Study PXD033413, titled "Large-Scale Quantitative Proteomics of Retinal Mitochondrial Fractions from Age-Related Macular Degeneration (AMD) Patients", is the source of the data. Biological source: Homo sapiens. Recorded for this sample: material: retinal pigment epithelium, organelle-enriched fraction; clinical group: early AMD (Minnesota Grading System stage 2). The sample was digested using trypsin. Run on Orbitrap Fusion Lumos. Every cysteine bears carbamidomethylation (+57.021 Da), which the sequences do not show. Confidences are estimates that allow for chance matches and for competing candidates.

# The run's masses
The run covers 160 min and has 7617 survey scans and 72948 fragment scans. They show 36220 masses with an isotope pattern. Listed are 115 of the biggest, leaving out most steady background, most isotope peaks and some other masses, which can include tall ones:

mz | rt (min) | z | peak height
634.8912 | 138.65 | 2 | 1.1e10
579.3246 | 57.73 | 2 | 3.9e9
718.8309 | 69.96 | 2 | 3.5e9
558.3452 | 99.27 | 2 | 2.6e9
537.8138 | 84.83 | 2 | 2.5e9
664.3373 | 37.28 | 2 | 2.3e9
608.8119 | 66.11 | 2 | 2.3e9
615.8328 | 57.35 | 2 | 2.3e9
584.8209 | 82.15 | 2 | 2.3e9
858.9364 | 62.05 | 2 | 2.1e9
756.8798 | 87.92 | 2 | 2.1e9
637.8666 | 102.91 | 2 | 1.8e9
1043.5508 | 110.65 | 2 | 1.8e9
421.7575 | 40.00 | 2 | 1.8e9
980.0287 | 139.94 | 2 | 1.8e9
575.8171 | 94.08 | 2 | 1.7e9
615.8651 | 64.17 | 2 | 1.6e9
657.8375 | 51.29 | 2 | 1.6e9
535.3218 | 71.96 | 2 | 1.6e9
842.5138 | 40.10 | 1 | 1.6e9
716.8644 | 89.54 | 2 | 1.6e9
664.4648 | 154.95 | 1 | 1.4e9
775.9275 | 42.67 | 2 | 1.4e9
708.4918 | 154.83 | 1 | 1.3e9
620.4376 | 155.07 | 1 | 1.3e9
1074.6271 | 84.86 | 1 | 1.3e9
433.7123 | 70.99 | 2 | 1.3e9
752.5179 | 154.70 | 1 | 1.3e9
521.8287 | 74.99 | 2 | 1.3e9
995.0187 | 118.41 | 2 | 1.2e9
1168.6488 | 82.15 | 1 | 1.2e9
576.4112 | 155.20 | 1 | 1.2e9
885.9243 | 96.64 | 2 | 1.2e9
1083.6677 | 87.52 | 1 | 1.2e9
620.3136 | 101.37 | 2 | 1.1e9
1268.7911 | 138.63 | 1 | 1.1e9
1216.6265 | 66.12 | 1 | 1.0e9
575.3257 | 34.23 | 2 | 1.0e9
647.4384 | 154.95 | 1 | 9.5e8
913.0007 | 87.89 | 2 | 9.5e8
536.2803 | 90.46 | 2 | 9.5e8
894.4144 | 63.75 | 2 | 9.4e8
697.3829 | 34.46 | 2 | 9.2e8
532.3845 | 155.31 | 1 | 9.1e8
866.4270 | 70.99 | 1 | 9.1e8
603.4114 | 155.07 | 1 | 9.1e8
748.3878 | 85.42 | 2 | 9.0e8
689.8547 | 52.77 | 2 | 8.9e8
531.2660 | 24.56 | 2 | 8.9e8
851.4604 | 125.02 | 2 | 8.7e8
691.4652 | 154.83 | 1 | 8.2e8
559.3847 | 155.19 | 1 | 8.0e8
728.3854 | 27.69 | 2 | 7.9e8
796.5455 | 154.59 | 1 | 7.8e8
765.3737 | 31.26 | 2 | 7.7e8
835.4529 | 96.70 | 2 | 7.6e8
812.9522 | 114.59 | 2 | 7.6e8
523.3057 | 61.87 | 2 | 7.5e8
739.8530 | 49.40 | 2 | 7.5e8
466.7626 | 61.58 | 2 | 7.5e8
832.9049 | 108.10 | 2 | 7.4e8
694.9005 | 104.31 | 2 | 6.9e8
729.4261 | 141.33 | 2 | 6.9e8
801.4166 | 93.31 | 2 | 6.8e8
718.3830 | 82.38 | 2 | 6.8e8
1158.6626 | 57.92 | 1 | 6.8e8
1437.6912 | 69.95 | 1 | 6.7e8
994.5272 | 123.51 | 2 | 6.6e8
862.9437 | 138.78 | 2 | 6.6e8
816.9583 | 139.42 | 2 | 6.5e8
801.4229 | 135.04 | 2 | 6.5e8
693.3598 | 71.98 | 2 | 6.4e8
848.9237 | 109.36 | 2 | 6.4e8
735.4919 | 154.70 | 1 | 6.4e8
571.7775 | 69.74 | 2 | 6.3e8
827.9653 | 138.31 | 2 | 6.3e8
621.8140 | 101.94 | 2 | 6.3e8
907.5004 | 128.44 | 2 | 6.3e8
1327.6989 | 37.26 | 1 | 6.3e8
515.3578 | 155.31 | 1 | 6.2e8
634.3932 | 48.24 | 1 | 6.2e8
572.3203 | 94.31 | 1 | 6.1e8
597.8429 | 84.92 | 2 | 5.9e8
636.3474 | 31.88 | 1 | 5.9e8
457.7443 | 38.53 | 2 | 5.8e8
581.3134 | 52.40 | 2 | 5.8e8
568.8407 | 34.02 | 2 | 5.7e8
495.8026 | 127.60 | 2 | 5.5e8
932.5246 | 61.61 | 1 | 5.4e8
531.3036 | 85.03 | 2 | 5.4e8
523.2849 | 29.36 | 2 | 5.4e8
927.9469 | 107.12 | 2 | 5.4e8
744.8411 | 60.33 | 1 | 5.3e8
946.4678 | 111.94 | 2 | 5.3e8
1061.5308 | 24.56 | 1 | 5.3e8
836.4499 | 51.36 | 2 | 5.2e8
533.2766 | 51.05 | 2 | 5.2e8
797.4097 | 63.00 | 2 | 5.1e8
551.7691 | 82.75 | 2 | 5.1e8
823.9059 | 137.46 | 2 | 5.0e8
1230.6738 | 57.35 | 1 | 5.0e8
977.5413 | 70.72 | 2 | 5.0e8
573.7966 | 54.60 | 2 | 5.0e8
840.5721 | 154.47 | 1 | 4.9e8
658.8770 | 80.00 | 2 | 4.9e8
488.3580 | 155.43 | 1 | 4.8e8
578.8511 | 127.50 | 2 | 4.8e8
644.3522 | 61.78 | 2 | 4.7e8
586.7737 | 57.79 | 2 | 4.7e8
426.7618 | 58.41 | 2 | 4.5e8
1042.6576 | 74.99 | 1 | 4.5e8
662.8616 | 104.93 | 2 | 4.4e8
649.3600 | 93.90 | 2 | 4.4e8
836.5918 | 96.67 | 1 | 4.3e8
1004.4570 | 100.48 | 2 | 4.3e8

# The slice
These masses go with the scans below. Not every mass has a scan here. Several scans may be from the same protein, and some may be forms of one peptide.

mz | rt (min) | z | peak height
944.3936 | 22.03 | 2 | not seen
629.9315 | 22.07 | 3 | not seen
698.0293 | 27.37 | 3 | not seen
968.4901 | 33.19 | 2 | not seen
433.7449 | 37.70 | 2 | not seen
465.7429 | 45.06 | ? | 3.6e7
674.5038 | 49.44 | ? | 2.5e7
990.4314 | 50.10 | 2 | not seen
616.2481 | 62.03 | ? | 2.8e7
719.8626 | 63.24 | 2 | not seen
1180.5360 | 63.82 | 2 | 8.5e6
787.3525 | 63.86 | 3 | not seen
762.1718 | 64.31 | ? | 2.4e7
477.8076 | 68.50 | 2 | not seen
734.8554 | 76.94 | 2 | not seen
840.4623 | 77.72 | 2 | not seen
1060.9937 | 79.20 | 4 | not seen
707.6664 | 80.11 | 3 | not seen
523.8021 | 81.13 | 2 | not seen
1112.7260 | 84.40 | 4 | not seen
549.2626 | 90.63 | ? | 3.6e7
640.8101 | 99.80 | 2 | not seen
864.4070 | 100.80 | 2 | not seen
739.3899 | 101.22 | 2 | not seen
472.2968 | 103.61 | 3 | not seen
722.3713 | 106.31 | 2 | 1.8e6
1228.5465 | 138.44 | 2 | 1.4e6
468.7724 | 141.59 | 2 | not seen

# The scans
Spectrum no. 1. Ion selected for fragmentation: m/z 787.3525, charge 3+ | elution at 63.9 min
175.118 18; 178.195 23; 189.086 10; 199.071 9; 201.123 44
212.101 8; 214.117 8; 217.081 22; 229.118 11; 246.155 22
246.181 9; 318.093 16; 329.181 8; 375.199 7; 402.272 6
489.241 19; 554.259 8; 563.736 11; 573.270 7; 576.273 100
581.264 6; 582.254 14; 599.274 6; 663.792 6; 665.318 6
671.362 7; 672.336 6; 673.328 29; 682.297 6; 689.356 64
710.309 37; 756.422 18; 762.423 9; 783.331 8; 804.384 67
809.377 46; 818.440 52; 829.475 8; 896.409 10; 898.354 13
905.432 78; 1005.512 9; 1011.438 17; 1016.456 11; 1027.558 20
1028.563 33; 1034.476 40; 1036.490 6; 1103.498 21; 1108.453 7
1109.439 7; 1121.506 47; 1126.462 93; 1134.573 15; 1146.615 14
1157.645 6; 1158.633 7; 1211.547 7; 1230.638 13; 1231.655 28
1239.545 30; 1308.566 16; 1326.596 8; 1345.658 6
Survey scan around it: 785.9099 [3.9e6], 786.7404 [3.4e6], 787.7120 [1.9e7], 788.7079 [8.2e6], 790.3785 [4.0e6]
Putative peptide: DLDTHQVSDDLSETDISNEAR - almost certain
Fragment annotation: y5 576.273; b10 1126.462; y8 905.432; y7 804.384; y6 689.356; y10 1121.506; b7 809.377; a2 201.123; y9 1034.476; b6 710.309; b11 1239.545; internal DT 217.081; y2 246.155; y10-18 1103.498; y4 489.241; y1 175.118; b9 1011.438; internal SDD 318.093; b12-18 1308.566; b5 582.254; b10(2+) 563.736; y9-18 1016.456; b2 229.118; b8 896.409; internal DT-28 189.086; internal DT-18 199.071; a5 554.259; b10-17 1109.439; b10-18 1108.453; y3 375.199; a11 1211.547; y6-17 672.336; b12(2+) 663.792
Apparently also in the isolation window: KAEVNTIPGFDGVVK (2+), giving y2 246.181; b3 329.181; y4 402.272; b7 756.422; y8 818.440; y11 1146.615

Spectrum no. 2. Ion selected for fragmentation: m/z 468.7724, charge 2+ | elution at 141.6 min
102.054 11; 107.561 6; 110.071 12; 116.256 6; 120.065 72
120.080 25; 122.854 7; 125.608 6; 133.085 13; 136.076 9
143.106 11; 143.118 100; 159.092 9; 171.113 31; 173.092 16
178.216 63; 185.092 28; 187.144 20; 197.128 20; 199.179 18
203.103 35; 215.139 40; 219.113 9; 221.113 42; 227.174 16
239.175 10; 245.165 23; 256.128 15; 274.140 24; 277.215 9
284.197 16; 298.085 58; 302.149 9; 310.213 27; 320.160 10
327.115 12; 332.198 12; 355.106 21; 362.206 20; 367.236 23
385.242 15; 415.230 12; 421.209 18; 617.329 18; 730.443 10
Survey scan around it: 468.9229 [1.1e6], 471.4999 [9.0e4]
Putative peptide: GLLTLFATT - highly likely
Fragment annotation: a2 143.118; y1 120.065; y2 221.113; internal LT 215.139; y2-18 203.103; b2 171.113; imm(F) 120.080; y3-18 274.140; b4-18 367.236; internal TLF 362.206; internal LT-18 197.128; internal LT-28 187.144; y4-18 421.209; internal LL-28 199.179; internal AT 173.092; b3 284.197; internal LL 227.174; b4 385.242; internal LFA 332.198; y1-18 102.054; internal FAT 320.160; internal FAT-18 302.149; internal FA 219.113

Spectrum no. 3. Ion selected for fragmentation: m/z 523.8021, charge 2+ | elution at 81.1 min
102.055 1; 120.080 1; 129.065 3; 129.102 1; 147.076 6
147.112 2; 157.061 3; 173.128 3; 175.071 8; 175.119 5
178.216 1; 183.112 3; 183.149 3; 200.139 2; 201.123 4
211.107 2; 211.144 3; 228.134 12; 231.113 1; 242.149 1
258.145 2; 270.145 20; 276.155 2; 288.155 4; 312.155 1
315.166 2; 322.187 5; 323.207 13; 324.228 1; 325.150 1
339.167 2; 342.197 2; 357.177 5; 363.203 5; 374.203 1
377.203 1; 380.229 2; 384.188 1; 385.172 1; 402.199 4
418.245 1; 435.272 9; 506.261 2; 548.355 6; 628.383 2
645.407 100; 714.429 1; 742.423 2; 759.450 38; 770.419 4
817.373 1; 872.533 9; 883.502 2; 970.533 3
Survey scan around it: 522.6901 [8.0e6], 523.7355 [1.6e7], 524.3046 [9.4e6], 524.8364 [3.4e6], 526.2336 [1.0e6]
Putative peptide: SSLNPILFR - almost certain
Fragment annotation: y5 645.407; y6 759.450; b3-18 270.145; y5(2+) 323.207; internal LN 228.134; y3 435.272; y7 872.533; b2 175.071; a2 147.076; y4 548.355; y1 175.119; y2 322.187; b4 402.199; internal SL 201.123; b3 288.155; internal PI-28 183.149; internal SL-18 183.112; internal SL-28 173.128; internal PI 211.144; b2-18 157.061; y5-17 628.383; internal LN-28 200.139; y6-17 742.423; y6(2+) 380.229; internal SLN 315.166; b4-18 384.188; y3-17 418.245; imm(F) 120.080; internal PIL 324.228; a4 374.203; b4-17 385.172

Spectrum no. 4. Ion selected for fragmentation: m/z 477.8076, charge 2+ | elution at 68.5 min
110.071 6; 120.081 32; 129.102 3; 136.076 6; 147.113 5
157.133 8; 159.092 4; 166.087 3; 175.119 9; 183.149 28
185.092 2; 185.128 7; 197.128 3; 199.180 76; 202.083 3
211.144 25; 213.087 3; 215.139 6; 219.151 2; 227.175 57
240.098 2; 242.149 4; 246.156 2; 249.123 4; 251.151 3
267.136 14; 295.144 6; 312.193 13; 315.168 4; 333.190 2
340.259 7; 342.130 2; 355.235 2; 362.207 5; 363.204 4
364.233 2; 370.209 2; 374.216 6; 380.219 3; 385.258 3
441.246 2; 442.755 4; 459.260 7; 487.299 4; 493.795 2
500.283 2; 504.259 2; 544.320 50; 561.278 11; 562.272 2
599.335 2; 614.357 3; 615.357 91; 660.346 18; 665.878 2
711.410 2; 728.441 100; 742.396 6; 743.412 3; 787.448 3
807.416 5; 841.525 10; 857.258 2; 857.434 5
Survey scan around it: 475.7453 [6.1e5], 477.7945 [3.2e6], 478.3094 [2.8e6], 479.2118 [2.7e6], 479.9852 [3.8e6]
Putative peptide: LLIAGLQAR - almost certain
Fragment annotation: y7 728.441; y6 615.357; a2 199.180; b2 227.175; y5 544.320; y8 841.525; y1 175.119; internal IA-28 157.133; internal IA 185.128; b3 340.259; y3 374.216; y4 487.299; internal LQ 242.149; internal LIAG 355.235; y7-17 711.410; y2 246.156; internal AGLQ 370.209

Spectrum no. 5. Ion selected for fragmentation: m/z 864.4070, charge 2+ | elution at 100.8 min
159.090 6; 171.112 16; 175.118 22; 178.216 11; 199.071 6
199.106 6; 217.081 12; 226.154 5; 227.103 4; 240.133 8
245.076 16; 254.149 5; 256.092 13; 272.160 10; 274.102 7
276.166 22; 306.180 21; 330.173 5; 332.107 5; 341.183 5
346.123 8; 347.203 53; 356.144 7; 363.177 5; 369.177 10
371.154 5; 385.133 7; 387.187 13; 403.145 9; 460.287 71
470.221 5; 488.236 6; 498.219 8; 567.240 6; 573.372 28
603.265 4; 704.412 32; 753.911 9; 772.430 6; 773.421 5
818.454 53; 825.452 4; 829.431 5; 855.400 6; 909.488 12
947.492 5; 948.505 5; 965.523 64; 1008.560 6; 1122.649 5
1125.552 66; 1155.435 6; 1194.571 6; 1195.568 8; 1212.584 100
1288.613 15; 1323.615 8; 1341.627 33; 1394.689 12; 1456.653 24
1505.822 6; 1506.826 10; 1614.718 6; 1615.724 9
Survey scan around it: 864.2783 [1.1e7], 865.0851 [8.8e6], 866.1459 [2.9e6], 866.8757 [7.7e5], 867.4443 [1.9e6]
Putative peptide: LGTDESCFNMILATR - almost certain
Fragment annotation: y10 1212.584; y4 460.287; y9 1125.552; y8 965.523; y3 347.203; y7 818.454; y11 1341.627; y6 704.412; y5 573.372; y12 1456.653; y2 276.166; y1 175.118; internal DE 245.076; b2 171.112; b4 387.187; internal GTD-18 256.092; internal TD 217.081; b4-18 369.177; b3 272.160; internal GTDE 403.145; y14 iso1 1615.724; y10-17 1195.568; y11-18 1323.615; b5-18 498.219; internal TDE 346.123; internal GTD 274.102; precursor-18(2+) 855.400; y14 1614.718; internal TD-18 199.071; y10-18 1194.571; b10 1155.435; internal DES 332.107; b3-18 254.149; y3-17 330.173; b6 603.265
Apparently also in the isolation window: EKPEEESLAAPTWLVHLQQVER (3+), giving y6 772.430; y7 909.488; y8 1008.560; y12 1505.822

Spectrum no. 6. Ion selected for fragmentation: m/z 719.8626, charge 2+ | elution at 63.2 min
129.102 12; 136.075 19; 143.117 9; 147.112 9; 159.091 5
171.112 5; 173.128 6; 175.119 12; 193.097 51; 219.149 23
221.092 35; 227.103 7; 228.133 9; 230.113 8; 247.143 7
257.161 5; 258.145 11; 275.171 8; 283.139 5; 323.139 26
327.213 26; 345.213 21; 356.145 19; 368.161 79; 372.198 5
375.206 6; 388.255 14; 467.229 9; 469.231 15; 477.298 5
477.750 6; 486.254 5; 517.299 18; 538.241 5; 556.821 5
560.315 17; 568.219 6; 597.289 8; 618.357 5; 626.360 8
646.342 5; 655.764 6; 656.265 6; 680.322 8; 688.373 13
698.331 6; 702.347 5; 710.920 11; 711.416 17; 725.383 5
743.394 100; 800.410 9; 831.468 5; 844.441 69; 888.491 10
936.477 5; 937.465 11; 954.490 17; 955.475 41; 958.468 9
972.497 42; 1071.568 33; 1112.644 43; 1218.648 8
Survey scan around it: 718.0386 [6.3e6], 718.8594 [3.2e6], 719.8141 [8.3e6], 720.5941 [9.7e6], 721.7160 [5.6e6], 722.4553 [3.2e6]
Putative peptide: GYFVQTPEELQK - almost certain
Fragment annotation: y6 743.394; b3 368.161; y7 844.441; a2 193.097; y8 972.497; y8-17 955.475; b2 221.092; y9 1071.568; internal FV-28 219.149; imm(Y) 136.075; internal PEE 356.145; y4 517.299; y8-18 954.490; internal PEEL 469.231; y3 388.255; y1-18 129.102; y2-17 258.145; y1 147.112; b4 467.229; internal VQ 228.133; y2 275.171; internal QT 230.113; internal PEELQ 597.289; y10 1218.648; internal FV 247.143; internal PE 227.103; y8-18(2+) 477.750; y5 646.342; y2-18 257.161; y6-18 725.383; y6(2+) 372.198

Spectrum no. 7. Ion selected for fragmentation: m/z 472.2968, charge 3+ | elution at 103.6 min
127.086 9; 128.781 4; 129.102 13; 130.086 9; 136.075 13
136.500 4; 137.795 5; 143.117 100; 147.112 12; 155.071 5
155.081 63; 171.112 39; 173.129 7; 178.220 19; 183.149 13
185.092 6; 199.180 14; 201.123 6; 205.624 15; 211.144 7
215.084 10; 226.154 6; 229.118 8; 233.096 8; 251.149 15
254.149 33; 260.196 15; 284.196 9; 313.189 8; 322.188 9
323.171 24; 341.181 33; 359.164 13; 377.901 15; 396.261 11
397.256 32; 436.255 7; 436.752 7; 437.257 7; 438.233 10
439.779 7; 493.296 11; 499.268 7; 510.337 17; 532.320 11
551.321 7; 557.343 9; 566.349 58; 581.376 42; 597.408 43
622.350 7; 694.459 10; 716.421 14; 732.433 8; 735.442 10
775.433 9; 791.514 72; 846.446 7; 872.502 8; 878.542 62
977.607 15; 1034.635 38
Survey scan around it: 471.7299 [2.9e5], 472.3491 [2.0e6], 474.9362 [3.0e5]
Putative peptide: GILPGVSPLALHIK - almost certain
Fragment annotation: a2 143.117; y7 791.514; internal PG 155.081; y8 878.542; y11(2+) 566.349; y5 581.376; b2 171.112; y10 1034.635; internal PGVS 341.181; internal PGV 254.149; y3 397.256; y4 510.337; y2 260.196; internal LH 251.149; y11(3+) 377.901; y9 977.607; internal LP-28 183.149; y1-18 129.102; y1 147.112; internal PLALH 532.320; y7(2+) 396.261; internal PGVSP 438.233; y6 694.459; internal PG-28 127.086; b3 284.196; internal ALH 322.188; y1-17 130.086; y11-18(2+) 557.343; internal LP 211.144; internal PGVSPL 551.321; y8(2+) 439.779; internal SP 185.092

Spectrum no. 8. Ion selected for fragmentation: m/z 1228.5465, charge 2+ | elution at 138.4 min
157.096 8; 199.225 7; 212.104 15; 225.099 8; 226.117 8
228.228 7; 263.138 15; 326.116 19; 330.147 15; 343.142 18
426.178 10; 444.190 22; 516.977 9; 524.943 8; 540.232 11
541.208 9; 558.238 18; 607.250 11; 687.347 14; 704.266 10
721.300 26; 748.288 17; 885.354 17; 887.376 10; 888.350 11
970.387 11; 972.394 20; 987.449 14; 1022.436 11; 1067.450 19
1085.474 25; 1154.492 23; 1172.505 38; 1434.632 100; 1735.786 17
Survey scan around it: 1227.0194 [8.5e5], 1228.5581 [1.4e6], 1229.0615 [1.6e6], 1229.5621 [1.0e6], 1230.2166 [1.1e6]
Putative peptide: NPMTNYTTVPQEFMDHSISPF - highly likely
Fragment annotation: y12 1434.632; b6 721.300; b4 444.190; b3-17 326.116; b5 558.238; b3 343.142; y15 1735.786; b2 212.104; internal PMT 330.147; y2 263.138; y6 687.347; internal PMTNY 607.250; b5-18 540.232; b4-18 426.178; b6-17 704.266; b5-17 541.208; internal PQ 226.117; internal HS 225.099

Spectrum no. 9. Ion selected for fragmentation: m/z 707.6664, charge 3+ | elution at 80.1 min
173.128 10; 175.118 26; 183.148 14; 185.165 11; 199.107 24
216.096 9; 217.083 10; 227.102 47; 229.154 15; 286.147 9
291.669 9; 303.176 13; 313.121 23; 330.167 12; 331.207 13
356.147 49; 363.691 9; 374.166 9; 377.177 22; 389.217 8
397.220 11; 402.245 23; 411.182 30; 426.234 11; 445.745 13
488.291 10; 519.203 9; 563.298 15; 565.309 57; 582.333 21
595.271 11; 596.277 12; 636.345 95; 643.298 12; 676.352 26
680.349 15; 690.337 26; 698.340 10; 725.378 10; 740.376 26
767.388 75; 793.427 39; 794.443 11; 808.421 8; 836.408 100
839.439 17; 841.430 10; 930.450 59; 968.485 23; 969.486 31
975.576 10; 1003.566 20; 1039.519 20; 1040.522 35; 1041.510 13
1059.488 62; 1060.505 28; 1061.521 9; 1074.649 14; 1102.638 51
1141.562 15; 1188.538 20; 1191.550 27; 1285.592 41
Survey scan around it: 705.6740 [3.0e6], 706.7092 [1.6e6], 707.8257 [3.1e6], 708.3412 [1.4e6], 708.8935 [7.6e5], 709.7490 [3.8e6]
Putative peptide: LCHPSLQPEEYMAYVQR - almost certain
Fragment annotation: b7 836.408; y5 636.345; y6 767.388; y8 1059.488; y7 930.450; y4 565.309; internal PEE 356.147; internal PE 227.102; y10 1285.592; b3 411.182; b10 1191.550; y1 175.118; b6-18 690.337; internal PE-28 199.107; y3 402.245; y9 1188.538; y2 303.176; b10(2+) 596.277; y10(2+) 643.298; b5 595.271; internal PSLQ 426.234; y2-17 286.147

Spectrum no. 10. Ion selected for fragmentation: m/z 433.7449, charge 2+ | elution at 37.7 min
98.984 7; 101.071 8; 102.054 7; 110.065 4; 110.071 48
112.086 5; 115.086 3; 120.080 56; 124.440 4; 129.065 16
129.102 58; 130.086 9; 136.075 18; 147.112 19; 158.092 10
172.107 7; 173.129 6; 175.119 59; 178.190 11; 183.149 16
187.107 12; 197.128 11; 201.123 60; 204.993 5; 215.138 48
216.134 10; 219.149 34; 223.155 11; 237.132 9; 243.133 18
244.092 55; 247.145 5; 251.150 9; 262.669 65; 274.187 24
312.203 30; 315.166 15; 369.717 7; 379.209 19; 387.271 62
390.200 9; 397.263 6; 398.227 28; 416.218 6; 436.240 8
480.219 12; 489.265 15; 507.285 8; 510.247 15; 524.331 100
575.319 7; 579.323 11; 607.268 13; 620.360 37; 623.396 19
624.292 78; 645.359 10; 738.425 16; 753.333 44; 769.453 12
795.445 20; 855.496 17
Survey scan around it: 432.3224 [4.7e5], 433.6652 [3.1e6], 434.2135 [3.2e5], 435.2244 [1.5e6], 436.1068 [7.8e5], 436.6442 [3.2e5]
Putative peptide: AGDVHIVR - almost certain
Fragment annotation: y4 524.331; y4(2+) 262.669; y3 387.271; y1 175.119; b3 244.092; imm(H) 110.071; y5(2+) 312.203; y7(2+) 398.227; y2 274.187; y7 795.445; y5 623.396; y6 738.425; b2 129.065; b5 480.219; internal HI-28 223.155; y1-17 158.092; internal HI 251.150; a2 101.071; y6(2+) 369.717; imm(R-17) 112.086

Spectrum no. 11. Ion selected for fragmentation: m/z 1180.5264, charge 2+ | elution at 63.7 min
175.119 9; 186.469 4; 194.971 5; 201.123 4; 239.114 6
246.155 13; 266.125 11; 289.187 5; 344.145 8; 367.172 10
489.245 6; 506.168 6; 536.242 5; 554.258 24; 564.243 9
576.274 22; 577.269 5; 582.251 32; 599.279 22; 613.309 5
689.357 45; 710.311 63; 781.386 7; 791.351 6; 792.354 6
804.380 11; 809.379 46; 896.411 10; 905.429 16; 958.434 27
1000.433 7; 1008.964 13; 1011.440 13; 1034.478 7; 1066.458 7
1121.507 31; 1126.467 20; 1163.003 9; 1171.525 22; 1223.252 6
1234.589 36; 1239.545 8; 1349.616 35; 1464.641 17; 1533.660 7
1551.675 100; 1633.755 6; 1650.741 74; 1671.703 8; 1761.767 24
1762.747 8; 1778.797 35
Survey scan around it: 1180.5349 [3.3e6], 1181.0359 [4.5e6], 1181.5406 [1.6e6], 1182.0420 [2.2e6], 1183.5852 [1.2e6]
The same neutral mass as scan 1, at another charge and at about the same time. Shared peaks include that scan's y2, y4, y5, y6, y7, y8, y9 and y10.
Putative peptide: DLDTHQVSDDLSETDISNEAR - almost certain
Fragment annotation: y14 1551.675; y15 1650.741; b6 710.311; b7 809.379; y6 689.357; y11 1234.589; y16 1778.797; y12 1349.616; b5 582.251; y10 1121.507; y17(2+) 958.434; a5 554.258; y16-17 1761.767; y5 576.274; precursor-18(2+) 1171.525; b10 1126.467; y13 1464.641; y8 905.429; y2 246.155; y18(2+) 1008.964; b9 1011.440; internal HQ 266.125; y7 804.380; b8 896.411; internal THQ 367.172; y1 175.119; b5-18 564.243; b15 1671.703; b11 1239.545; b3 344.145; y9 1034.478; a7 781.386; y14-18 1533.660; internal TH 239.114; b7-17 792.354; y4 489.245; a2 201.123

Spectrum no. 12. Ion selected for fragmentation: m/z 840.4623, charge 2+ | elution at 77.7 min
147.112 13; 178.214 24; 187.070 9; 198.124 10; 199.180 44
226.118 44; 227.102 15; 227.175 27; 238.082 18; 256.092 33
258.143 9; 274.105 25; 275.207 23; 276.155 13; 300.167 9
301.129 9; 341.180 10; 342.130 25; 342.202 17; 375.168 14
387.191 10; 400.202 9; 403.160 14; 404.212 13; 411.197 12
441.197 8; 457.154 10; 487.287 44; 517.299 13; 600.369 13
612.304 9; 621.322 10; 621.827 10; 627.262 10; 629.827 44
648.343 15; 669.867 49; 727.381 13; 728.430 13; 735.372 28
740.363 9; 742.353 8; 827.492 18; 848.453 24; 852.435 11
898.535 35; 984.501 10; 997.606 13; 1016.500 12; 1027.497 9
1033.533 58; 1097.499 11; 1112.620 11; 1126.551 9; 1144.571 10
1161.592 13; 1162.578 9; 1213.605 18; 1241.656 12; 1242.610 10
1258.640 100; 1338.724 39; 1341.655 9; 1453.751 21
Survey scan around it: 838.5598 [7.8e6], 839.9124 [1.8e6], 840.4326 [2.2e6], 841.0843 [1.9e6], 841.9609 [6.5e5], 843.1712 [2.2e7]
Putative peptide: LLDPEDVAVQLPDKK - almost certain
Fragment annotation: y12(2+) 669.867; y4 487.287; a2 199.180; y12 1338.724; y8 898.535; b2 227.175; internal DPE 342.130; y2 275.207; y13 1453.751; y7 827.492; b3 342.202; y5 600.369; y13(2+) 727.381; y9 997.606; y1 147.112; y6 728.430; y10 1112.620; internal PDK 341.180; internal DPED 457.154; internal PEDV 441.197
Apparently also in the isolation window: EGSFPQGQLSMLQEK (2+), giving b2 187.070; b3 274.105; y2 276.155; y3 404.212; y4 517.299; y6 735.372; y7 848.453; y9 1033.533; y10 1161.592; y11 1258.640

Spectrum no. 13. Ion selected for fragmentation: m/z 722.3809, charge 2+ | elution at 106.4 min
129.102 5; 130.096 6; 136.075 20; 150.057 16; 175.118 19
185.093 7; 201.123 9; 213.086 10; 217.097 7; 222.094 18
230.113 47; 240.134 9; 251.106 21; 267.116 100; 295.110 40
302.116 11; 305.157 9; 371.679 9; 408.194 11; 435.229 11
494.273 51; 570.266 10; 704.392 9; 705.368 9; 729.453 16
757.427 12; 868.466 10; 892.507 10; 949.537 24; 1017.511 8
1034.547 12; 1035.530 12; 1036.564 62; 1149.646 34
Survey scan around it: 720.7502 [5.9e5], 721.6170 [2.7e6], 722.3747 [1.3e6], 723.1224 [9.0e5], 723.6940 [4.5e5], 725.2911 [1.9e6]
Putative peptide: MYLSGYGVELAIK - highly likely
Fragment annotation: a2 267.116; y10 1036.564; b2 295.110; y11 1149.646; y9 949.537; imm(Y) 136.075; y7 729.453; b3 408.194; y8 892.507; internal LS 201.123; y1-18 129.102

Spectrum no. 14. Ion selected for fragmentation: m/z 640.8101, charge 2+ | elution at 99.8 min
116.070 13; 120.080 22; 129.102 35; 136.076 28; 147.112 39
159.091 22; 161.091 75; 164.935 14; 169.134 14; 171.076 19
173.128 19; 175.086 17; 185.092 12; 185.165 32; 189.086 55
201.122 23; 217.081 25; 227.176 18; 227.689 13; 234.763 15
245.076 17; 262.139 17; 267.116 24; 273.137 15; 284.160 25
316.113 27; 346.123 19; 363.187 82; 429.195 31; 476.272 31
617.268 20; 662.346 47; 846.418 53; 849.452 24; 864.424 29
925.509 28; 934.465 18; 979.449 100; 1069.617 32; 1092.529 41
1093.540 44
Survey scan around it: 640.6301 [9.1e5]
Putative peptide: TSLDW(ox)WITDK - more likely than not
Fragment annotation: y7 979.449; y3 363.187; a2 161.091; b2 189.086; y6-18 846.418; y5 662.346; y8 iso1 1093.540; y8 1092.529; y1 147.112; y1-18 129.102; y4 476.272; y6 864.424; b3-18 284.160; internal TD 217.081; internal SL 201.122; imm(W) 159.091; internal LDW(ox)W 617.268; internal SL-28 173.128; b2-18 171.076; y2 262.139

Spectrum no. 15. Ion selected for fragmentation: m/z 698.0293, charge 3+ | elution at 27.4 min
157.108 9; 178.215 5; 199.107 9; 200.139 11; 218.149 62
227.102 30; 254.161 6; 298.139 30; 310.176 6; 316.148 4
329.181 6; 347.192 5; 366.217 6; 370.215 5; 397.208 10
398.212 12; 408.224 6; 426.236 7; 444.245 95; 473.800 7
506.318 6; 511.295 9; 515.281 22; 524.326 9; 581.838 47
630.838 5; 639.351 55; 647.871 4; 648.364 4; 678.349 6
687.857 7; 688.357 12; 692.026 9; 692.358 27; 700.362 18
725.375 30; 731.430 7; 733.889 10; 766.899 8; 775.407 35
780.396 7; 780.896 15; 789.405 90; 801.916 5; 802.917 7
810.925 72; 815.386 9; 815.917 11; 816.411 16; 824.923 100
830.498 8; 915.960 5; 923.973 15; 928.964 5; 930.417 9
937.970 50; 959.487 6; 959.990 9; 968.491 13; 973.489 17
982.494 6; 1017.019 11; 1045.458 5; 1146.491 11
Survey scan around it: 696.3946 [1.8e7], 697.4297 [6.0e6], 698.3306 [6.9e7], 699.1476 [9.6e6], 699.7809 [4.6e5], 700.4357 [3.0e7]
Putative peptide: RPLRPQVVTDDDGQAPEAK - almost certain
Fragment annotation: b15(2+) 824.923; y4 444.245; b14(2+) 789.405; y2 218.149; b11(2+) 639.351; b17(2+) 937.970; b10(2+) 581.838; internal PE 227.102; internal APE 298.139; b13(2+) 725.375; precursor-17(3+) 692.358; y5 515.281; y7 700.362; b18(2+) 973.489; b15-17(2+) 816.411; b14-17(2+) 780.896; y18(2+) 968.491; b12-17(2+) 688.357; b15-18(2+) 815.917; y2-18 200.139; y11 1146.491; y18-18(2+) iso1 959.990; b9(2+) 524.326; precursor-18(3+) 692.026; y8 815.386; internal PE-28 199.107; y9 930.417; b7-17 830.498; y4-18 426.236; b6-17 731.430; b8(2+) 473.800; b12-18(2+) 687.857; b14-18(2+) 780.396; y3-18 329.181; y18-18(2+) 959.487; b2 254.161; b6-17(2+) 366.217; b4-17 506.318; b17-18(2+) 928.964; y3 347.192; b11-17(2+) 630.838; internal VTD 316.148

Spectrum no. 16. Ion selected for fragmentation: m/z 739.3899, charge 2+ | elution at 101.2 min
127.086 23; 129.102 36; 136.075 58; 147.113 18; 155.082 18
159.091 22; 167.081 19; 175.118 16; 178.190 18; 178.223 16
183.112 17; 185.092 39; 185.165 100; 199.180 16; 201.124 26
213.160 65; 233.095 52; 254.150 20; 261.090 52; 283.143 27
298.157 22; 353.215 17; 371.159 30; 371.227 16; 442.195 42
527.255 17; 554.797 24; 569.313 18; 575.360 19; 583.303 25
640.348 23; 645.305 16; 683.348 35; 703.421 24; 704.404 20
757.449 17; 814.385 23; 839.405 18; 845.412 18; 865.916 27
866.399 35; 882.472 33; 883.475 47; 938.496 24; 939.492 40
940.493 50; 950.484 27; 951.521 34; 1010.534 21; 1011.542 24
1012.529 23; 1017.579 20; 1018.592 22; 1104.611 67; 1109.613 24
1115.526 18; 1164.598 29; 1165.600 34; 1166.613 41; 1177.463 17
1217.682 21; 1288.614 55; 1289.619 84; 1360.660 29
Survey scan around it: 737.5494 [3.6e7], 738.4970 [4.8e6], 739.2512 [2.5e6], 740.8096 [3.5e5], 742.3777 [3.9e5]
Putative peptide: EMISSNIQAMIIK - highly likely
Fragment annotation: y10 1104.611; a2 233.095; b2 261.090; y1-18 129.102; y6 703.421; y11 1217.682; y9 1017.579; y5 575.360; y1 147.113

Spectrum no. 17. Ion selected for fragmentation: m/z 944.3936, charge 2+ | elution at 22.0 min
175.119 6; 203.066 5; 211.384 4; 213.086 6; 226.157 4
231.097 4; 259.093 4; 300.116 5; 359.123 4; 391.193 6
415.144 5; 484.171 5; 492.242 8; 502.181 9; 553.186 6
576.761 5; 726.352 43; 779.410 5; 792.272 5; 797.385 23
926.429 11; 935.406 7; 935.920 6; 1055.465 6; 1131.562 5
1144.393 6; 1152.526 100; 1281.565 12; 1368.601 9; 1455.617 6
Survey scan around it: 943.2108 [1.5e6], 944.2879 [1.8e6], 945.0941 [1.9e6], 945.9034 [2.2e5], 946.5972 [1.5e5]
Putative peptide: ETSDSSEPEEAPHTTDR - almost certain
Fragment annotation: y10 1152.526; y6 726.352; y7 797.385; y11 1281.565; y8 926.429; b5-18 502.181; y12 1368.601; y4 492.242; y1 175.119; y9 1055.465; b2-18 213.086; y3 391.193; y13 1455.617; y10(2+) 576.761; b3-18 300.116; b4-18 415.144; internal SD 203.066; b2 231.097; internal EE 259.093

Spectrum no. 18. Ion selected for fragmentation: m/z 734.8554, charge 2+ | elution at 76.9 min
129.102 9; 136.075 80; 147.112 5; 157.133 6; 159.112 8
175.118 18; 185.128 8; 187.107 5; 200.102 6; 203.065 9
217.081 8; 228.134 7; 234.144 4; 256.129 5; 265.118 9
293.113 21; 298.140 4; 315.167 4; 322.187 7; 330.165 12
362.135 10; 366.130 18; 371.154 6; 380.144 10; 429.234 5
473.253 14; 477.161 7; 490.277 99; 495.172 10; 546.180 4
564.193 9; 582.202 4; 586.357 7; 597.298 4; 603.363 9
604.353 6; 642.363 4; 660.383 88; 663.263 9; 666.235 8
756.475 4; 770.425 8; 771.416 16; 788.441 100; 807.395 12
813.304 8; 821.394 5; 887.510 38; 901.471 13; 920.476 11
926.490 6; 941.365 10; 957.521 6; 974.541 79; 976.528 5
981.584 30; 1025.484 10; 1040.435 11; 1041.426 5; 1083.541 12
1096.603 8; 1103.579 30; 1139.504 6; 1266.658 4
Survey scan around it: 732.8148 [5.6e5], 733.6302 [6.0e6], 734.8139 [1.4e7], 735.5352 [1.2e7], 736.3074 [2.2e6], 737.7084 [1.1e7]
Putative peptide: SDYESVQGLPAFR - almost certain
Fragment annotation: y7 788.441; y4 490.277; y6 660.383; imm(Y) 136.075; y9 974.541; y8 887.510; y10 1103.579; internal YE 293.113; y1 175.118; b3 366.130; y7-17 771.416; y4-17 473.253; internal YES-18 362.135; internal YES 380.144; b4 495.172; y5 603.363; b2 203.065; internal YE-28 265.118; b6-18 663.263; b5-18 564.193; internal SV-28 159.112; internal ES 217.081; internal VQ 228.134; b4-18 477.161; y2 322.187; y9-17 957.521; internal SV 187.107; b5 582.202; y11 1266.658; internal SVQ 315.167

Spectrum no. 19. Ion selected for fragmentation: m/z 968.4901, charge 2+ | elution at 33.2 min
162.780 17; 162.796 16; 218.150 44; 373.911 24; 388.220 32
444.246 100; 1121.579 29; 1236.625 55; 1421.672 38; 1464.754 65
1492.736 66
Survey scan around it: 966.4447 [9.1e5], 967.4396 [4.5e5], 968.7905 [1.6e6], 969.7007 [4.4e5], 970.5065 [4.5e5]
Putative peptide: PLRPQVVTDDDGQAPEAK - about even
Fragment annotation: y4 444.246; b14 1492.736; b11 1236.625; y2 218.150; b10 1121.579

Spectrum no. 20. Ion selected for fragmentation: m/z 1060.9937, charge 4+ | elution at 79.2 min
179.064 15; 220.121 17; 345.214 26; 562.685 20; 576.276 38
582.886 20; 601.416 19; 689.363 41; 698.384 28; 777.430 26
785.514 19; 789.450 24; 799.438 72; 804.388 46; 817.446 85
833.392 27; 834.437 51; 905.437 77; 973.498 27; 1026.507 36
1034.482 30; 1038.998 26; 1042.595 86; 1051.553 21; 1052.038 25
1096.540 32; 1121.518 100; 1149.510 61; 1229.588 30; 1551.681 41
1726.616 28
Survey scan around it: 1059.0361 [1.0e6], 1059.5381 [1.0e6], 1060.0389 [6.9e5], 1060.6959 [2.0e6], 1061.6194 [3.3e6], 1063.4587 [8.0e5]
Putative peptide: LGSEEPSKEPSSPSAQ(deam)LRDLDTHQVSDDLSETDISNEAR - less likely or LGSEEPSKEPSSPSAQLRDLDTHQ(deam)VSDDLSETDISNEAR - less likely or LGSEEPSKEPSSPSAQLRDLDTHQVSDDLSETDISNEAR isolated at M+1 - less likely
Fragment annotation for the first candidate: y10 1121.518; y8 905.437; y7 804.388; y14 1551.681; y6 689.363; y5 576.276; y9 1034.482

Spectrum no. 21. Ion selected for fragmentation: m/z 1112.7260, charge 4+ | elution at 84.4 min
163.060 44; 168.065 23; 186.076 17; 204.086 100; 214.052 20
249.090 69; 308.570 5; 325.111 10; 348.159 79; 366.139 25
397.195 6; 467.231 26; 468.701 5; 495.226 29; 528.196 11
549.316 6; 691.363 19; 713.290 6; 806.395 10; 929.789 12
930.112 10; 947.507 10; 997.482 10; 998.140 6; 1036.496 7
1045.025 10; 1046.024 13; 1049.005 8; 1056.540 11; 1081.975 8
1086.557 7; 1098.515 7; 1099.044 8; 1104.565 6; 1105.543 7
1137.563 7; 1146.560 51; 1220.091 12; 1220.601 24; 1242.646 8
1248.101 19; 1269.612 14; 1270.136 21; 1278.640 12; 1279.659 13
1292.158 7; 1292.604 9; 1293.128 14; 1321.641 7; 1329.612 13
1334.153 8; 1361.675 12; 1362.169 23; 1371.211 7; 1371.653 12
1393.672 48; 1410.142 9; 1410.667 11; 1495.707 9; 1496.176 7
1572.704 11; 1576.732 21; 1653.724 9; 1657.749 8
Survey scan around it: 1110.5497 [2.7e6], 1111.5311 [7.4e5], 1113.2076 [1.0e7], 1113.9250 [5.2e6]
Putative peptide: TM(ox)VFPVMYLN(HexNAc2Hex9)ESVHIDKETASR - highly likely
Fragment annotation: HexNAc oxonium 204.086; b3 348.159; b2 249.090; Y1(2+) 1393.672; b4 495.226; a4 467.231; HexHexNAc oxonium 366.139; HexNAc-2H2O oxonium 168.065; y6 691.363; HexNAc-H2O oxonium 186.076; b12-18 1410.667; y9 1056.540; Hex2HexNAc oxonium 528.196; y18(2+) 1045.025; y7 806.395; y11 1242.646; y18-17(2+) 1036.496; b9 1098.515; Y0(2+) 1292.158

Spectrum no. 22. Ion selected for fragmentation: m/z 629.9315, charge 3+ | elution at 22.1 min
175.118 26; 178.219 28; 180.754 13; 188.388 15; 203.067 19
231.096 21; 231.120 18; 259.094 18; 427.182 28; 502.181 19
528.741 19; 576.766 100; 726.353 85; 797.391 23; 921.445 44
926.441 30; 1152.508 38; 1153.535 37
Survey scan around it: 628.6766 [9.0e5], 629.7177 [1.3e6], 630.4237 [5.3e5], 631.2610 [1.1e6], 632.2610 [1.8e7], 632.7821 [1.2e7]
The same neutral mass as scan 17, at another charge and at about the same time. The peaks in common include scan 17's b2, y1, y6, y7, y8, y10 and y10(2+).
Putative peptide: ETSDSSEPEEAPHTTDR - highly likely
Fragment annotation: y10(2+) 576.766; y6 726.353; y10 1152.508; y8 926.441; internal PEEA 427.182; y1 175.118; y7 797.391; b2 231.096; internal SD 203.067; b5-18 502.181; internal EE 259.094

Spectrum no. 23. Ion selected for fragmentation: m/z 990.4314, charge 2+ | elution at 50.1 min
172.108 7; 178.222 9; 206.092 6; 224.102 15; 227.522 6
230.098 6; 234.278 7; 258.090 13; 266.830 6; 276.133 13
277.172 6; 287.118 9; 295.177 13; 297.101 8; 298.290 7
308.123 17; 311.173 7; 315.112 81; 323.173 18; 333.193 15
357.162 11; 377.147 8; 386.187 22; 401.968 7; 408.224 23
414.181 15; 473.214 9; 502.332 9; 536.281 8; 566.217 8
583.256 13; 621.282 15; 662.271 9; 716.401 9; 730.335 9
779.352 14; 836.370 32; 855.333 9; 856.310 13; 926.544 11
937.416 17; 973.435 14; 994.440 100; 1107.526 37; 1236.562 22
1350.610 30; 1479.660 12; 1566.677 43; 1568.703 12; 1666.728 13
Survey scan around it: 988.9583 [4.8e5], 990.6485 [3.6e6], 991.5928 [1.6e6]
Putative peptide: GPCVSENEIGTGGTCQWK - almost certain
Fragment annotation: y9 994.440; b3 315.112; y14 1566.677; y10 1107.526; y7 836.370; y12 1350.610; y11 1236.562; a4 386.187; y8 937.416; y2 333.193; y4 621.282; b4 414.181; y6 779.352; b8-17 856.310; internal PC 258.090; y13 1479.660; internal PCV 357.162; b8-18 855.333; a3 287.118; b3-18 297.101; internal PC-28 230.098

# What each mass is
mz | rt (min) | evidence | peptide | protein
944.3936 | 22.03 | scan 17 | ETSDSSEPEEAPHTTDR | MYRIP
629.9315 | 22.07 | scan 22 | ETSDSSEPEEAPHTTDR | MYRIP
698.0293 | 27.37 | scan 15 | RPLRPQVVTDDDGQAPEAK | APMAP
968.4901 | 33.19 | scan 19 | PLRPQVVTDDDGQAPEAK (uncertain) | APMAP, if the peptide is right
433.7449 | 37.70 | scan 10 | AGDVHIVR | VPS29
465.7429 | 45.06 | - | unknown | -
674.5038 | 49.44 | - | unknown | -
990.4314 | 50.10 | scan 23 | GPCVSENEIGTGGTCQWK | SEC23A
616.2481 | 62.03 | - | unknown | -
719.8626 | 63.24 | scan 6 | GYFVQTPEELQK | HACL1
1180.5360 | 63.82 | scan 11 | DLDTHQVSDDLSETDISNEAR | MYRIP
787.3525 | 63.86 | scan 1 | DLDTHQVSDDLSETDISNEAR | MYRIP
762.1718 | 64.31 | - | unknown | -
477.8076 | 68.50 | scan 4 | LLIAGLQAR | DDOST
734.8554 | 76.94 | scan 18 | SDYESVQGLPAFR | SCARB2
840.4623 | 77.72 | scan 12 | LLDPEDVAVQLPDKK | UTRN
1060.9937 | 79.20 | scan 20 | LGSEEPSKEPSSPSAQ(deam)LRDLDTHQVSDDLSETDISNEAR (only a guess) | MYRIP, if the peptide is right
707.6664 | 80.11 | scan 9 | LCHPSLQPEEYMAYVQR | OS9
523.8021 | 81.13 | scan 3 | SSLNPILFR | DDOST
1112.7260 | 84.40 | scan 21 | TM(ox)VFPVMYLN(HexNAc2Hex9)ESVHIDKETASR | SCARB2
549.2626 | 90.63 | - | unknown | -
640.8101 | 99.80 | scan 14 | TSLDW(ox)WITDK (uncertain) | SCARB2, if the peptide is right
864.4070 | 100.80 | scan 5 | LGTDESCFNMILATR | ANXA7
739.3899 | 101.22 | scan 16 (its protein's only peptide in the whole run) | EMISSNIQAMIIK | DPH6 (rests on one peptide)
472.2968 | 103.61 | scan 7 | GILPGVSPLALHIK | PLCL1
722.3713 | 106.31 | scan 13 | MYLSGYGVELAIK | UGGT2
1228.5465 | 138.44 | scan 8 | NPMTNYTTVPQEFMDHSISPF | SULT1A1
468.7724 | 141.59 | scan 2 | GLLTLFATT | DPM1

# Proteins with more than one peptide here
- Scans 1, 11, 17 and 22: 2 peptides of Rab effector MyRIP (MYRIP, Q8NFW9). These scans cover residues 506-522 and 550-570 of its 859 residues. Scan 20 may belong here too.
- Scans 3 and 4: 2 peptides of Dolichyl-diphosphooligosaccharide--protein glycosyltransferase 48 kDa subunit (DDOST, P39656). These scans cover residues 190-198 and 242-250 of its 456 residues.
- Scans 18 and 21: 2 peptides of Lysosome membrane protein 2 (SCARB2, Q14108). These scans cover residues 282-294 and 403-424 of its 478 residues. Scan 14 may belong here too.